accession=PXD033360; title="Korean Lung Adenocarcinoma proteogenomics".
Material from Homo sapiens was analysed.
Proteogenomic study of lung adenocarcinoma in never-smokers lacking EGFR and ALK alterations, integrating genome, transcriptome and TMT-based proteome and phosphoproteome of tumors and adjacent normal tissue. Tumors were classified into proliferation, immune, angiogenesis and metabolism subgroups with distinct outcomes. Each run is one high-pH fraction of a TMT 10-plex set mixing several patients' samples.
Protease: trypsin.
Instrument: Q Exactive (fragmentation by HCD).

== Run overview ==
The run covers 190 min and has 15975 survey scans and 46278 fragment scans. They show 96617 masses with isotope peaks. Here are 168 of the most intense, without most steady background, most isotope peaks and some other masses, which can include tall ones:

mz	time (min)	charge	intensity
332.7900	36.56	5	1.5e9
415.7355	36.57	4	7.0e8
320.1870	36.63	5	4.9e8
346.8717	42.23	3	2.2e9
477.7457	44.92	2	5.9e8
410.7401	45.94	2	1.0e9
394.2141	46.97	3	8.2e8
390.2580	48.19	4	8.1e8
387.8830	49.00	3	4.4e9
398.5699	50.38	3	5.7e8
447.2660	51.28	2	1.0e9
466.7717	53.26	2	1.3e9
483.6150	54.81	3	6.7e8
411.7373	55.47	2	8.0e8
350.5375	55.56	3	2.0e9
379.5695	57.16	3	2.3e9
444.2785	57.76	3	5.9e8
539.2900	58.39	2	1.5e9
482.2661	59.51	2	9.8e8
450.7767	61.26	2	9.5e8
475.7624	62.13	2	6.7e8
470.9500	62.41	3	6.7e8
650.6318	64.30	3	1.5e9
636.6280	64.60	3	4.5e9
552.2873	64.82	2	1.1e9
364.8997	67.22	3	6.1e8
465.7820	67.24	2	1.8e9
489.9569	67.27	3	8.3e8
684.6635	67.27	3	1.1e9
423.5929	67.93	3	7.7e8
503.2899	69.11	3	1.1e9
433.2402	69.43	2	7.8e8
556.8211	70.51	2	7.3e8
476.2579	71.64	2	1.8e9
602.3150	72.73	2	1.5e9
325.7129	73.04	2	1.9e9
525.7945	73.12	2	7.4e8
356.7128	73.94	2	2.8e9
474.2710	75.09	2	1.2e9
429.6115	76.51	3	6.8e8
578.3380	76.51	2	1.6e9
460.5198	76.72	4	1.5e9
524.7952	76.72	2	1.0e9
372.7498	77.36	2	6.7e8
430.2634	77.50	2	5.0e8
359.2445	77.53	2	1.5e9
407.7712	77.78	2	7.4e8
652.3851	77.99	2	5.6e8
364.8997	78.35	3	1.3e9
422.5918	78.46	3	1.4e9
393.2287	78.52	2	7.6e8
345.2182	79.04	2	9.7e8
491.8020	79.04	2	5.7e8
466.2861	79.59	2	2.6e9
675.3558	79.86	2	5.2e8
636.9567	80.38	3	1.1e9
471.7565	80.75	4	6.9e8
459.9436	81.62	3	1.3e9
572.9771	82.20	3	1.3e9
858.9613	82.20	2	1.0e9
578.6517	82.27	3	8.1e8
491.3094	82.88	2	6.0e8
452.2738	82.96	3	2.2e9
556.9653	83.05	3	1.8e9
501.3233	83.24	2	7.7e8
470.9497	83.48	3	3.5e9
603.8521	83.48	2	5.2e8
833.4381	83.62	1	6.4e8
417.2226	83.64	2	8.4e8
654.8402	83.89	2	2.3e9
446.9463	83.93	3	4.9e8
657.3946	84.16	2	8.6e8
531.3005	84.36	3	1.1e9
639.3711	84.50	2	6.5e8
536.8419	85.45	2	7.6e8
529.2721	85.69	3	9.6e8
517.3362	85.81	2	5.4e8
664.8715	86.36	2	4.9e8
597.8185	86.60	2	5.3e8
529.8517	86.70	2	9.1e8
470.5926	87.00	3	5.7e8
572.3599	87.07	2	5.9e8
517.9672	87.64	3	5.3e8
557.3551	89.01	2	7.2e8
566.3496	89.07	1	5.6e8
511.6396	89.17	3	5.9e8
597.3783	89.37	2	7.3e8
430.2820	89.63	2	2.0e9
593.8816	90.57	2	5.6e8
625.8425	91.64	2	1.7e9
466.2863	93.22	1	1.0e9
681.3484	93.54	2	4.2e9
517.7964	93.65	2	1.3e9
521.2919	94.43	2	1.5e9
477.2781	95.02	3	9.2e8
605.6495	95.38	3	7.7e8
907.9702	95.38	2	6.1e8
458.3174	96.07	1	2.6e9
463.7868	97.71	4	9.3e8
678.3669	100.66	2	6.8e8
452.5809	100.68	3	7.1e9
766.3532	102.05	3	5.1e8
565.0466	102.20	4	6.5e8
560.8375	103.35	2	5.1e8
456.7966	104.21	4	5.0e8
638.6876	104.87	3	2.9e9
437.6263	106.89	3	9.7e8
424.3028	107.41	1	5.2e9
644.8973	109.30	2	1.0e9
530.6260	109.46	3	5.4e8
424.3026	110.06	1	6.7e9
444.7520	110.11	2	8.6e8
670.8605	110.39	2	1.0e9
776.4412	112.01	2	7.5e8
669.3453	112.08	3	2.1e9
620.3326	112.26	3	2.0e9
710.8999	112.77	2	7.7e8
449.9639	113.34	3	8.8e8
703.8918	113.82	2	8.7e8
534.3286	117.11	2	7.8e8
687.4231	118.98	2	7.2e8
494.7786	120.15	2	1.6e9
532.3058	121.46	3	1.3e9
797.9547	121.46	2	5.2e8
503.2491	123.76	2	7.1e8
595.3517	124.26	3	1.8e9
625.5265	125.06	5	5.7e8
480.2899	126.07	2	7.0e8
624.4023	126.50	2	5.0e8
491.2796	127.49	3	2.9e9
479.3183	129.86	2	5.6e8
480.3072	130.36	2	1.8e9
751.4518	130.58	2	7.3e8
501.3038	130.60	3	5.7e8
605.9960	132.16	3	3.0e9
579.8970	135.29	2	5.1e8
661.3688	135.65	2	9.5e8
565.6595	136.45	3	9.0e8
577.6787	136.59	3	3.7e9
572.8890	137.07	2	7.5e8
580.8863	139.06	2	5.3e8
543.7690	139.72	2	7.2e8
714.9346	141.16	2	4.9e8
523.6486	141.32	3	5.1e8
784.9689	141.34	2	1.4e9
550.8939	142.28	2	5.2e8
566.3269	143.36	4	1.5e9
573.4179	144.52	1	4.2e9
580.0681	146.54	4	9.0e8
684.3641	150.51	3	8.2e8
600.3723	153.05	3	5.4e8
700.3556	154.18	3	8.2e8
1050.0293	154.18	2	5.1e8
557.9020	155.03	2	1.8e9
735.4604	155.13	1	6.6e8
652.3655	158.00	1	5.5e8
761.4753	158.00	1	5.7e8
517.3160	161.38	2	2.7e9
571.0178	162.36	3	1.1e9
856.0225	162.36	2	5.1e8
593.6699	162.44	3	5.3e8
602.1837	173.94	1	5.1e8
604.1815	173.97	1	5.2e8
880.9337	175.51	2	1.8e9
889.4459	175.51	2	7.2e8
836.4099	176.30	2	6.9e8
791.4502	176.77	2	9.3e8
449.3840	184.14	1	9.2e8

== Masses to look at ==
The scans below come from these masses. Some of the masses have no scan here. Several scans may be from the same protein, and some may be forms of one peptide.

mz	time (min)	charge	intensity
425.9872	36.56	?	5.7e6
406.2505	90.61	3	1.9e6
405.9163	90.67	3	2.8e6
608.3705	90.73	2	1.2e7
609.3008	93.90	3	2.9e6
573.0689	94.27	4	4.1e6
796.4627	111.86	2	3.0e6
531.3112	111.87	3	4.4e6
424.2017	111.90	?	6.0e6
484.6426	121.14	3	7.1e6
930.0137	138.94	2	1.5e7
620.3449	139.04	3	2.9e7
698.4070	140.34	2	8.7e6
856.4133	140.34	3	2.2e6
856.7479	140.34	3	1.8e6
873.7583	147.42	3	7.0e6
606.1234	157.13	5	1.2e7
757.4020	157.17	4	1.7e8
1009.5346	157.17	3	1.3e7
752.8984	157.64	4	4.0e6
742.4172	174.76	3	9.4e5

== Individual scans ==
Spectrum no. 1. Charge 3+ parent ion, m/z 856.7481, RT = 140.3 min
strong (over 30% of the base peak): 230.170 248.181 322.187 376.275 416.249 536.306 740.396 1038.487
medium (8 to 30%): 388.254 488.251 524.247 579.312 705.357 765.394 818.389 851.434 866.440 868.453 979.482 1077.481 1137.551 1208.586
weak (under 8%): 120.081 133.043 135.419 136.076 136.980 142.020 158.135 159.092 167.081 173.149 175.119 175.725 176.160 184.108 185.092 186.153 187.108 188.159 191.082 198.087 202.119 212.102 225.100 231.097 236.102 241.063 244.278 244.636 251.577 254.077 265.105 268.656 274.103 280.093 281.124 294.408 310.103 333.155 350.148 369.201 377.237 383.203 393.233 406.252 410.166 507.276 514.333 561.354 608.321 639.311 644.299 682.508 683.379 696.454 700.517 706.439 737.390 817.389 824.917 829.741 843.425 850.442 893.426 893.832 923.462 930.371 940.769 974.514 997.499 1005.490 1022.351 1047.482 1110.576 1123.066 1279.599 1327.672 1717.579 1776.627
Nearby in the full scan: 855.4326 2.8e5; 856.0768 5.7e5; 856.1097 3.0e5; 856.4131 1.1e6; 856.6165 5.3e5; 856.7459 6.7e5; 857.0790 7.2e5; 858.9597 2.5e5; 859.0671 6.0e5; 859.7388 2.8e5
Peptide matches: {"(tmt)-WYWTGDVATM(ox)NEQGFC(cam)K(tmt) picked at isotope +1": "85%"}
Fragment annotation: Imm-F 120.081, Imm-C(cam) 133.043, Imm-Y 136.076, Imm-W 159.092, cleaved tag 230.170, y2^2+ 268.656, internal TGD 274.103, internal QGF 333.155, internal YW 350.148, y1 376.275, a1 388.254, b1 416.249, y2 536.306, b2 579.312, y3 683.379, a3 737.390, y4 740.396, b3 765.394, y5-NH3 851.434, b4 866.440, y5 868.453, b5 923.462, y6-H2O 979.482, y6 997.499, b6 1038.487, b7 1137.551, b8 1208.586

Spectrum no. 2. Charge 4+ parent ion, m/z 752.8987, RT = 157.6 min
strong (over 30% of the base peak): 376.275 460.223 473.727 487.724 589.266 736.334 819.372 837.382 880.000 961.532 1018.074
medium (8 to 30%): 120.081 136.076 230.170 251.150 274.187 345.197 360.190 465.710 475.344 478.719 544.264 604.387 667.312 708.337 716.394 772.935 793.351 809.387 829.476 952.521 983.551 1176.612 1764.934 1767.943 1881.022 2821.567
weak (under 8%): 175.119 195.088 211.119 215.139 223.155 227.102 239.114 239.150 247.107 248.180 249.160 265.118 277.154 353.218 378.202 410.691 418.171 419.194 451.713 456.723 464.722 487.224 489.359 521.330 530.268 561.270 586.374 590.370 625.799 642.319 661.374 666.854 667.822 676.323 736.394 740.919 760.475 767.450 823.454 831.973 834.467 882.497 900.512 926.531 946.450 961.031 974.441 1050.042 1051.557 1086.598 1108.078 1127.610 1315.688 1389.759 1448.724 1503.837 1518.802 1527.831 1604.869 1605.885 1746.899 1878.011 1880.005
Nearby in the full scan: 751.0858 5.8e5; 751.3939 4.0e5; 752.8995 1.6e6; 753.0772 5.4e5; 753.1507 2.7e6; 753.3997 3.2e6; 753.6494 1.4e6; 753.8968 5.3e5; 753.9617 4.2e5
Peptide matches: {"(tmt)-DDEFTHLYTLIVRPD(-h2o)NTYEVK(tmt)": "75%", "(tmt)-DDEFTHLYTLIVRPDNT(-h2o)YEVK(tmt)": "10%"}
The peaks do not settle the modification site.
Fragment annotation (best match): Imm-F 120.081, Imm-Y 136.076, internal TH-CO 211.119, internal TL 215.139, internal HL-CO 223.155, cleaved tag 230.170, internal TH 239.114, internal YT-H2O 247.107, internal LY-CO 249.160, internal HL 251.150, internal YT 265.118, internal LY 277.154, b1 345.197, internal LYT-H2O 360.190, y1 376.275, internal LYT 378.202, b2 460.223, y2 475.344, b6-H2O^2+ 478.719, b6^2+ 487.724, b7^2+ 544.264, a3 561.270, y3-H2O 586.374, b3 589.266, y3 604.387, b8^2+ 625.799, y9^2+ 666.854, b9-H2O^2+ 667.312, b9^2+ 676.323, a4 708.337, y10^2+ 716.394, b4 736.334, y4 767.450, y11^2+ 772.935, a5 809.387, b5-H2O 819.372, y12^2+ 829.476, b5 837.382, y13^2+ 880.000, a6 946.450, y14-H2O^2+ 952.521, y14^2+ 961.532, b6 974.441, y15^2+ 1018.074, y16^2+ 1086.598, y8 1176.612, y9-NH3 1315.688, y11-NH3 1527.831

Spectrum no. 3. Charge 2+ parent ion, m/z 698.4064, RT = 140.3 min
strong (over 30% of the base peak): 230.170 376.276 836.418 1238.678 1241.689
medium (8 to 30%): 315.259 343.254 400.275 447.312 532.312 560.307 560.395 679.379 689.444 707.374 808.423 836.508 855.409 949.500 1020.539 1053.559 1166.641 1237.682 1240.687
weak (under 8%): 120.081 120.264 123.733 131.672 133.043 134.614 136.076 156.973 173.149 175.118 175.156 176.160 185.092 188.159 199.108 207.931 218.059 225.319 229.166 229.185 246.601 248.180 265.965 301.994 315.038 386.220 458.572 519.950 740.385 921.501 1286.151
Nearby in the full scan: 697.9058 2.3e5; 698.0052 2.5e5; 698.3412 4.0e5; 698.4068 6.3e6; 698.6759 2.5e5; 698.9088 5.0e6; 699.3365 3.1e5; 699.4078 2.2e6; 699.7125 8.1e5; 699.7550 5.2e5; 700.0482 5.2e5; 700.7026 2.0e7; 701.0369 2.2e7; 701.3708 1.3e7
Peptide matches: {"(tmt)-LGC(cam)FEIAK(tmt)": "99%"}
Fragment annotation: Imm-F 120.081, Imm-C(cam) 133.043, internal GC(cam) 218.059, cleaved tag 230.170, a1 315.259, b1 343.254, y1 376.276, b2 400.275, y2 447.312, a3 532.312, b3 560.307, y3 560.395, a4 679.379, y4 689.444, b4 707.374, a5 808.423, b5 836.418, y5 836.508, a6 921.501, b6 949.500, b7 1020.539, y7 1053.559

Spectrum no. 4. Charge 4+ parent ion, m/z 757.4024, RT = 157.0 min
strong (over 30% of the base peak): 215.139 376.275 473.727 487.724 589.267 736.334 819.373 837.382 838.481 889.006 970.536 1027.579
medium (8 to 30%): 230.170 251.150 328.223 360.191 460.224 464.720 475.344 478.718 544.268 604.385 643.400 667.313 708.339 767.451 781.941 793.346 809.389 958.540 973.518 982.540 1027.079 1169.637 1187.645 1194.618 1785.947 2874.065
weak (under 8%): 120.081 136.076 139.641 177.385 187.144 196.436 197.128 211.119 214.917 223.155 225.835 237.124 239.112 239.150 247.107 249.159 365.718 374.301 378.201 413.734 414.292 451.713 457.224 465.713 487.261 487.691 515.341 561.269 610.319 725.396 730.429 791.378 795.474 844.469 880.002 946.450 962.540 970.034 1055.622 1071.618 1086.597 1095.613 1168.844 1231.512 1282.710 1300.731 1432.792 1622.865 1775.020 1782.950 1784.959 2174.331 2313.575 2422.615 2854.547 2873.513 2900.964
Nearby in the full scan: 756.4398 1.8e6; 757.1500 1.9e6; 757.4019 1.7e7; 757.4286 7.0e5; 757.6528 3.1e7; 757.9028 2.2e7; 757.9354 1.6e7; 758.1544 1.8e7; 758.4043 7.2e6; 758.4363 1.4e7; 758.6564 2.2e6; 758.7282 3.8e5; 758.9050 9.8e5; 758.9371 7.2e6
Peptide matches: {"(tmt)-DDEFTHLYTLIVRPDNTYEVK(tmt)": "99%"}
Fragment annotation: Imm-F 120.081, Imm-Y 136.076, internal TL-CO 187.144, internal TL-H2O 197.128, internal TH-CO 211.119, internal TL 215.139, internal HL-CO 223.155, cleaved tag 230.170, internal TH 239.112, internal HL 251.150, internal TLI 328.223, internal LYT-H2O 360.191, y1 376.275, internal LYT 378.201, b2 460.224, y2 475.344, b6-H2O^2+ 478.718, b6^2+ 487.724, b7^2+ 544.268, a3 561.269, b3 589.267, y3 604.385, b9-H2O^2+ 667.313, a4 708.339, y10^2+ 725.396, b4 736.334, y4 767.451, y11^2+ 781.941, a5 809.389, b5-H2O 819.373, b5 837.382, y12^2+ 838.481, y13-H2O^2+ 880.002, y13^2+ 889.006, y14^2+ 970.536, y6 982.540, y15^2+ 1027.079, y15^2+ isotope 1027.579, y16-H2O^2+ 1086.597, y16^2+ 1095.613, y8 1194.618

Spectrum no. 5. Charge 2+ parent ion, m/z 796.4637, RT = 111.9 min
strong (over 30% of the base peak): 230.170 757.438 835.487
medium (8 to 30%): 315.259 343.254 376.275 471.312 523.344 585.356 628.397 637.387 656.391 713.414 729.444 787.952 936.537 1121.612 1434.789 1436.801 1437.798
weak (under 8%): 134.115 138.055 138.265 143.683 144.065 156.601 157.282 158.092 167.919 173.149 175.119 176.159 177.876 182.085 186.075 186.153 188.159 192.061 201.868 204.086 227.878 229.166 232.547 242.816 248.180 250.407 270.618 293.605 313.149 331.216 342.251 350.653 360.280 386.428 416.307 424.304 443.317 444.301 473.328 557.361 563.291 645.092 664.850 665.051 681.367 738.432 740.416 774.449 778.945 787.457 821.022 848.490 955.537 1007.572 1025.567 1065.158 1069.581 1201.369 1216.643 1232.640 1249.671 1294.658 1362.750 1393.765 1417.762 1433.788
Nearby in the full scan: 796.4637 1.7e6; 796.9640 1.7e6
Peptide matches: {"(tmt)-LQNATPTNFK(tmt)": "99%"}
Fragment annotation: cleaved tag 230.170, internal PTN 313.149, a1 315.259, b1 343.254, y1 376.275, a2 443.317, b2 471.312, y2 523.344, a3 557.361, b3 585.356, a4 628.397, y3 637.387, b4 656.391, a5 729.444, y4 738.432, b5-NH3 740.416, b5 757.438, prec-H2O^2+ 787.457, prec-NH3^2+ 787.952, y5 835.487, y6 936.537, b7 955.537, y7 1007.572, b8 1069.581, y8 1121.612, b9 1216.643, y9-NH3 1232.640, y9 1249.671

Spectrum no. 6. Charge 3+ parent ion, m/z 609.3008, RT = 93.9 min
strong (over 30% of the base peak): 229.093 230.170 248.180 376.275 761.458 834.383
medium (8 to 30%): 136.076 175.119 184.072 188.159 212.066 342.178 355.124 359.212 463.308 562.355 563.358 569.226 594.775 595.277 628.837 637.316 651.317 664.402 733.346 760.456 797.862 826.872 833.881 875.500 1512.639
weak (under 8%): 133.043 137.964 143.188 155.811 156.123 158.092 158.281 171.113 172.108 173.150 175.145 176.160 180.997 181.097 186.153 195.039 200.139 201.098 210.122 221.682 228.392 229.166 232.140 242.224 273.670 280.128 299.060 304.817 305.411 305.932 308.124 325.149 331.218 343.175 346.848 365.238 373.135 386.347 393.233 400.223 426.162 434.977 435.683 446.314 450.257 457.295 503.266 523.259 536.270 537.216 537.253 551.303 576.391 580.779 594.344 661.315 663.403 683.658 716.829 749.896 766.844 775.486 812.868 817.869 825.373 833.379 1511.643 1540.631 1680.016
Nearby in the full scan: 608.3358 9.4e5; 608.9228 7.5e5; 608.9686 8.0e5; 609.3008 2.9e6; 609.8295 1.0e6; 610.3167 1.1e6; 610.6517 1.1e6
Peptide matches: unidentified

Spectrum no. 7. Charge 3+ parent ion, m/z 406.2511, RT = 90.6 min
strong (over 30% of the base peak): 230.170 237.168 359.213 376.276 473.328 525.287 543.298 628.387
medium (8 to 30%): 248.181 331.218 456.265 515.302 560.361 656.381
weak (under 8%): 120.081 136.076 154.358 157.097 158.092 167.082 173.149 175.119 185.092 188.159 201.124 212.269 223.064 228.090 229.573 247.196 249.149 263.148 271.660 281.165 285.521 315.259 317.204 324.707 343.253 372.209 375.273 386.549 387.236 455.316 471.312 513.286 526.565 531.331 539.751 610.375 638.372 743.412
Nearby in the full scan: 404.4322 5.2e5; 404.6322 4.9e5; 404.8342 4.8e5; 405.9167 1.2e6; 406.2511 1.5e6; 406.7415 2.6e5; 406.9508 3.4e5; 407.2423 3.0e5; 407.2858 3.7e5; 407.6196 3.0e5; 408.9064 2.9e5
Peptide matches: {"(tmt)-EPSLSPK(tmt) picked at isotope +1": "99%"}
Fragment annotation: internal PS-CO 157.097, internal PS-H2O 167.082, internal PS 185.092, internal SL 201.124, cleaved tag 230.170, y2^2+ 237.168, a1 331.218, b1 359.213, y1 376.276, y2-H2O 455.316, b2 456.265, y2 473.328, a3 515.302, b3-H2O 525.287, b3 543.298, y3 560.361, a4 628.387, b4-H2O 638.372, b4 656.381, b5 743.412

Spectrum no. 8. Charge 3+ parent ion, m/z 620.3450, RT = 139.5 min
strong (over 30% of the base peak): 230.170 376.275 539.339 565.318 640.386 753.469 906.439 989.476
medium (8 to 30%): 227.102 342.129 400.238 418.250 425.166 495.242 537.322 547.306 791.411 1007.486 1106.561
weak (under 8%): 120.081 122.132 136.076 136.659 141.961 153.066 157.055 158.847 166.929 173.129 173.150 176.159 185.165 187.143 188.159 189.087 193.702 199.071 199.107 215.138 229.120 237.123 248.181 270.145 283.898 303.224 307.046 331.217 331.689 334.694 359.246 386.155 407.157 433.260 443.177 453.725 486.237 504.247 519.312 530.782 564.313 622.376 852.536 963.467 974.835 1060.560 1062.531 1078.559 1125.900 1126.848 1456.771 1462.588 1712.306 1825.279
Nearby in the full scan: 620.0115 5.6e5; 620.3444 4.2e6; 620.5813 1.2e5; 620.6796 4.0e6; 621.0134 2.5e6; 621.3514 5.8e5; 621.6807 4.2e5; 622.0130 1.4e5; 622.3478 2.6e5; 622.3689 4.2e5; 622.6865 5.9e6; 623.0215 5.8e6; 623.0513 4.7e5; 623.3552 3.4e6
Peptide matches: {"(tmt)-TSFPEDTVITYK(tmt)": "99%"}
Fragment annotation: Imm-F 120.081, Imm-Y 136.076, internal IT-CO 187.143, internal PE-CO 199.107, internal IT 215.138, internal PE 227.102, cleaved tag 230.170, a1 303.224, b1 331.217, internal PED 342.129, y1-NH3 359.246, y1 376.275, b2-H2O 400.238, b2 418.250, internal PEDT 443.177, a3 537.322, y2 539.339, b3-H2O 547.306, b3 565.318, y3-H2O 622.376, y3 640.386, y4 753.469, b5 791.411, y5 852.536, b6 906.439, b7-H2O 989.476, b7 1007.486, a8 1078.559, b8 1106.561

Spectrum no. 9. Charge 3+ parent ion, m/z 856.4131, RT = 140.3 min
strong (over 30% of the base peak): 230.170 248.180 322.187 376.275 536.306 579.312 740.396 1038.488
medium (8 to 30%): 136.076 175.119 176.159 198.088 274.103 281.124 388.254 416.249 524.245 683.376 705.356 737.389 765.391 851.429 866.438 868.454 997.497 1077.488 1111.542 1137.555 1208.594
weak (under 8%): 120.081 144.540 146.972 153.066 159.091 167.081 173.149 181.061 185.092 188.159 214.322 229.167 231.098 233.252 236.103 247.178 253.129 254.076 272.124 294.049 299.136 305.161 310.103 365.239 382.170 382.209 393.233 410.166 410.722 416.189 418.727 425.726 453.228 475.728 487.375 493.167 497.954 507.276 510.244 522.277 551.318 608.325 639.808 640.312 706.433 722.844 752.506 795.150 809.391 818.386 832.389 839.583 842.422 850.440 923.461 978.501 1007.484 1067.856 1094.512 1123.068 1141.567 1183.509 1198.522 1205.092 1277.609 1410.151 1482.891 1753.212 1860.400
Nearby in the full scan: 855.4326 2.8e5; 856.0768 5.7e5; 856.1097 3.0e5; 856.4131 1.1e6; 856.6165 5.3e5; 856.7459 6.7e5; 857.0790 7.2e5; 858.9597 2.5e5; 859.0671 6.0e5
Peptide matches: {"(tmt)-WYWTGDVATM(ox)NEQGFC(cam)K(tmt)": "90%"}
Fragment annotation: Imm-F 120.081, Imm-Y 136.076, Imm-W 159.091, cleaved tag 230.170, internal GDV 272.124, internal TGD 274.103, y1 376.275, a1 388.254, b1 416.249, y2 536.306, a2 551.318, b2 579.312, y3 683.376, y4 740.396, b3 765.391, y5-NH3 851.429, b4 866.438, y5 868.454, b5 923.461, y6 997.497, b6 1038.488, y7-NH3 1094.512, y7 1111.542, b7 1137.555, b8 1208.594

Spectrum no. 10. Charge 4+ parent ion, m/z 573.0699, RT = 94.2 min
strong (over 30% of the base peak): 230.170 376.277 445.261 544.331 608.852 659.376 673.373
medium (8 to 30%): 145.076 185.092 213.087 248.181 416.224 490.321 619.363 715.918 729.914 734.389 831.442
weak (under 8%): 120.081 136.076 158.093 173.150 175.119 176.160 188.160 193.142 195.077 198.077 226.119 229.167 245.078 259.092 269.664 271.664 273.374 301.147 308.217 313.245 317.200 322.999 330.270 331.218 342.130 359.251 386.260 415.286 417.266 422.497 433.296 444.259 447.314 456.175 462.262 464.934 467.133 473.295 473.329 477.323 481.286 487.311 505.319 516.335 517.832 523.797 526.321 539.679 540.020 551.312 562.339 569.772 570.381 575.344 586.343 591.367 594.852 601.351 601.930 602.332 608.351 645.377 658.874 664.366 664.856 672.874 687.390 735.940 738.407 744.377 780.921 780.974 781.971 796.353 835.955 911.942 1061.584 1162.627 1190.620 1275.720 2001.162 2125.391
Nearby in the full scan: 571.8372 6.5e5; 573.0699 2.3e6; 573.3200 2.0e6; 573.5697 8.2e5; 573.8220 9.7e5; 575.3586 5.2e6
Peptide matches: {"(tmt)-SGAVEGK(tmt)EELPDENK(tmt)": "99%"}
Fragment annotation: internal PD-CO 185.092, internal PD 213.087, cleaved tag 230.170, internal DE 245.078, internal EE 259.092, b1 317.200, internal PDE 342.130, y1-NH3 359.251, y1 376.277, internal GK(tmt) 415.286, y5^2+ 416.224, a3 417.266, b3 445.261, internal PDEN 456.175, y2-NH3 473.295, internal K(tmt)E 487.311, y2 490.321, a4 516.335, b4-H2O 526.321, b4 544.331, y3-H2O 601.351, y3-NH3 602.332, b8^2+ 608.852, y3 619.363, a5 645.377, b9-H2O^2+ 664.366, b9-NH3^2+ 664.856, b5 673.373, b10^2+ 729.914, y4 734.389, y5 831.442, b12^2+ 835.955

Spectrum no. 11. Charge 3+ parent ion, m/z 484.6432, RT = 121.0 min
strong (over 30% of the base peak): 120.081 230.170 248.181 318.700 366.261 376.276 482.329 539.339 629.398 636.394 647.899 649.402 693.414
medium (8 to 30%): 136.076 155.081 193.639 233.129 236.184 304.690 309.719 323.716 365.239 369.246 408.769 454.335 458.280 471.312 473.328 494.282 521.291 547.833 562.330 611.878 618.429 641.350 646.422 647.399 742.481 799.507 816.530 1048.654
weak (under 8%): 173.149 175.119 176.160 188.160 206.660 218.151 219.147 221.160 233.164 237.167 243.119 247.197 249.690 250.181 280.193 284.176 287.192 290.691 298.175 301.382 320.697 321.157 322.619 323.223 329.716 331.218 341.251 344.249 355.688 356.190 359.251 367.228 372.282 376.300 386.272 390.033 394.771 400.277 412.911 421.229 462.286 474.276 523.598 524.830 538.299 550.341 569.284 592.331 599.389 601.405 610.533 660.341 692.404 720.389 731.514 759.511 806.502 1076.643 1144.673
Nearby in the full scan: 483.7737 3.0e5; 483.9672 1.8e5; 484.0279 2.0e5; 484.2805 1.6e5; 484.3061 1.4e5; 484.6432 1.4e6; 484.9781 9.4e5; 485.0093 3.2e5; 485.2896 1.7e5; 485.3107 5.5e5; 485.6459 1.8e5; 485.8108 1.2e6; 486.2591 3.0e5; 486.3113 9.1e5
Peptide matches: {"(tmt)-RLFLGPYK(tmt)": "99%"}
Fragment annotation: Imm-F 120.081, Imm-Y 136.076, internal GP 155.081, b1^2+ 193.639, cleaved tag 230.170, b2^2+ 250.181, y3^2+ 318.700, b3^2+ 323.716, y1-NH3 359.251, y1 376.276, b1 386.272, b5^2+ 408.769, b2-NH3 482.329, y2 539.339, a3 618.429, b3-NH3 629.398, y3 636.394, b3 646.422, y4 693.414, a4 731.514, b4-NH3 742.481, b4 759.511, b5-NH3 799.507, y5 806.502, b5 816.530, a7 1048.654, b7 1076.643

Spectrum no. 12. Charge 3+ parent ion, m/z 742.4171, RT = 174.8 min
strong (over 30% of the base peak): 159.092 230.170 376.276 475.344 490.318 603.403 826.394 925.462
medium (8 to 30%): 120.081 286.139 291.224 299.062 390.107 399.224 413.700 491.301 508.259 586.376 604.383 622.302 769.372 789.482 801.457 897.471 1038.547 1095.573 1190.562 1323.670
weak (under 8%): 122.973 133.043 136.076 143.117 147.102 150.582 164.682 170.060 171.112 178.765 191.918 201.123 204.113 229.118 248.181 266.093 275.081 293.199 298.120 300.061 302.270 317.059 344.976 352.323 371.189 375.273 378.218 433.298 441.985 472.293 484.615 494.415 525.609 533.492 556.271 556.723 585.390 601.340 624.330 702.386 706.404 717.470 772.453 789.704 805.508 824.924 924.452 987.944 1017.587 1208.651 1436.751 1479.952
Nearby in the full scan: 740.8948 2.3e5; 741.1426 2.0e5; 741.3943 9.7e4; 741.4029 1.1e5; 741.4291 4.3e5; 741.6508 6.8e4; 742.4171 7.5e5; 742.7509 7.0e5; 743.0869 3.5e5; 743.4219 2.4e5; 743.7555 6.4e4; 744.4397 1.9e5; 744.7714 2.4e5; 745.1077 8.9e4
Peptide matches: {"(tmt)-YDNFGVLGLDLWQVK(tmt)": "99%"}
Fragment annotation: Imm-F 120.081, Imm-Y 136.076, internal LG-CO 143.117, Imm-W 159.092, internal LG 171.112, internal LD-CO 201.123, internal LD 229.118, cleaved tag 230.170, internal GLD 286.139, y1 376.276, internal LGLD 399.224, y2 475.344, b2 508.259, y3-H2O 585.390, y3-NH3 586.376, y3 603.403, b3 622.302, b4 769.372, y4-NH3 772.453, y4 789.482, b5 826.394, a6 897.471, b6 925.462, y6 1017.587, b7 1038.547, b8 1095.573, b9 1208.651, b10 1323.670, b11 1436.751

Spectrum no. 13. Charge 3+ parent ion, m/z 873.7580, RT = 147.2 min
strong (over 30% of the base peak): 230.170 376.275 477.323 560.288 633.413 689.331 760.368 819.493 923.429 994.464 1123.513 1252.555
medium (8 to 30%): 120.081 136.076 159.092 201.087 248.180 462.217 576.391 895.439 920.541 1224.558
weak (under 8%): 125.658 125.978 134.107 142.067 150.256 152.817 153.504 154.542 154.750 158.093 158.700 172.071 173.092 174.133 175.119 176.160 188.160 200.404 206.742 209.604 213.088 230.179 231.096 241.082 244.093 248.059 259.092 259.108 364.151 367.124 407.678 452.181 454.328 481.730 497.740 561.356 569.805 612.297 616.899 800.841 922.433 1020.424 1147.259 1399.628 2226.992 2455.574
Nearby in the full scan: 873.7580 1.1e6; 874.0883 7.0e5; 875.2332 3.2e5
Peptide matches: {"(tmt)-TNDEAYAEEFGNETWGVTK(tmt)": "99%"}
Fragment annotation: Imm-F 120.081, Imm-Y 136.076, Imm-W 159.092, internal GN 172.071, internal EA-CO 173.092, internal EA 201.087, internal ET-H2O 213.088, cleaved tag 230.170, internal ET 231.096, internal EE-H2O 241.082, internal NE 244.093, internal EE 259.092, internal EAY 364.151, y1 376.275, y2 477.323, b3 560.288, y3 576.391, y4 633.413, b4 689.331, b5 760.368, y5 819.493, a6 895.439, y6 920.541, b6 923.429, b7 994.464, b8 1123.513, a9 1224.558, b9 1252.555, b10 1399.628

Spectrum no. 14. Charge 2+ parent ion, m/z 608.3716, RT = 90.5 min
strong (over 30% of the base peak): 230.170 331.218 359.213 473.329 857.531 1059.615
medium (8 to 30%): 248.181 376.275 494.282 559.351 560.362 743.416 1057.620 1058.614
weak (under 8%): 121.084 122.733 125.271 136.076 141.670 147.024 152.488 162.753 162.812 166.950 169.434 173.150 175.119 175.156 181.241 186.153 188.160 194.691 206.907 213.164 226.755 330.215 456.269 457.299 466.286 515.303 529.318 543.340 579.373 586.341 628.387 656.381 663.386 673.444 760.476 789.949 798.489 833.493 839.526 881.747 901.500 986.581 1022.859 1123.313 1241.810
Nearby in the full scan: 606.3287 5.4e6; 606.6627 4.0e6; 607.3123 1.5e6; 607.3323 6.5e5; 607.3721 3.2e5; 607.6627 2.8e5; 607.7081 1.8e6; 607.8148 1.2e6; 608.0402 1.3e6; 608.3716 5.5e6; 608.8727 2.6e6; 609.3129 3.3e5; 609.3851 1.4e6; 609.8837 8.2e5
Peptide matches: {"(tmt)-EPSLSPK(tmt)": "99%"}
Fragment annotation: cleaved tag 230.170, a1 331.218, b1 359.213, y1 376.275, b2 456.269, y2 473.329, a3 515.303, y3-NH3 543.340, y3 560.362, a4 628.387, b4 656.381, y4 673.444, b5 743.416, y5 760.476, y6-H2O 839.526, y6 857.531

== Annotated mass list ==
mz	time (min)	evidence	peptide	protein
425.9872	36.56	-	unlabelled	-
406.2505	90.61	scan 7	(tmt)-EPSLSPK(tmt) picked at isotope +1	CD55
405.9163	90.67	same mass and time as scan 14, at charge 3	(tmt)-EPSLSPK(tmt)	CD55
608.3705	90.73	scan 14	(tmt)-EPSLSPK(tmt)	CD55
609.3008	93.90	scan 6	unlabelled	-
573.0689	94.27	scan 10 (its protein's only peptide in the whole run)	(tmt)-SGAVEGK(tmt)EELPDENK(tmt)	CAVIN2 (rests on one peptide)
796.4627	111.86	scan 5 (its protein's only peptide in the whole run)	(tmt)-LQNATPTNFK(tmt)	TEX10 (rests on one peptide)
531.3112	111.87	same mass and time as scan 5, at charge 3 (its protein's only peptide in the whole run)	(tmt)-LQNATPTNFK(tmt)	TEX10 (rests on one peptide)
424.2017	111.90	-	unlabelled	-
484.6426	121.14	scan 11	(tmt)-RLFLGPYK(tmt)	OGA
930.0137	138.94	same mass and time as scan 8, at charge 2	(tmt)-TSFPEDTVITYK(tmt)	CD55
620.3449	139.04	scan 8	(tmt)-TSFPEDTVITYK(tmt)	CD55
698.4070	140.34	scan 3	(tmt)-LGC(cam)FEIAK(tmt)	OGA
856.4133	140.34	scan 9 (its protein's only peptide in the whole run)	(tmt)-WYWTGDVATM(ox)NEQGFC(cam)K(tmt)	ACSF2 (rests on one peptide)
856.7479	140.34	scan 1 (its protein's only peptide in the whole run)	(tmt)-WYWTGDVATM(ox)NEQGFC(cam)K(tmt) picked at isotope +1	ACSF2 (rests on one peptide)
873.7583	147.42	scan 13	(tmt)-TNDEAYAEEFGNETWGVTK(tmt)	CALR
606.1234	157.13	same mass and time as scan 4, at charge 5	(tmt)-DDEFTHLYTLIVRPDNTYEVK(tmt)	CALR
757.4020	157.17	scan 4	(tmt)-DDEFTHLYTLIVRPDNTYEVK(tmt)	CALR
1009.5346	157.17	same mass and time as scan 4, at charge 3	(tmt)-DDEFTHLYTLIVRPDNTYEVK(tmt)	CALR
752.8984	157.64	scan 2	(tmt)-DDEFTHLYTLIVRPD(-h2o)NTYEVK(tmt) (site uncertain)	CALR
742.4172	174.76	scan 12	(tmt)-YDNFGVLGLDLWQVK(tmt)	CALR

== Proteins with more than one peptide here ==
- Scans 2, 4, 12 and 13: 3 peptides of Calreticulin (CALR, P27797). These scans cover residues 165-185, 308-322 and 333-351 of its 417 residues.
- Scans 3 and 11: 2 peptides of Protein O-GlcNAcase (OGA, O60502). These scans cover residues 290-297 and 894-901 of its 916 residues.
- Scans 7, 8 and 14: 2 peptides of Complement decay-accelerating factor (CD55, P08174). These scans cover residues 53-64 and 136-142 of its 381 residues.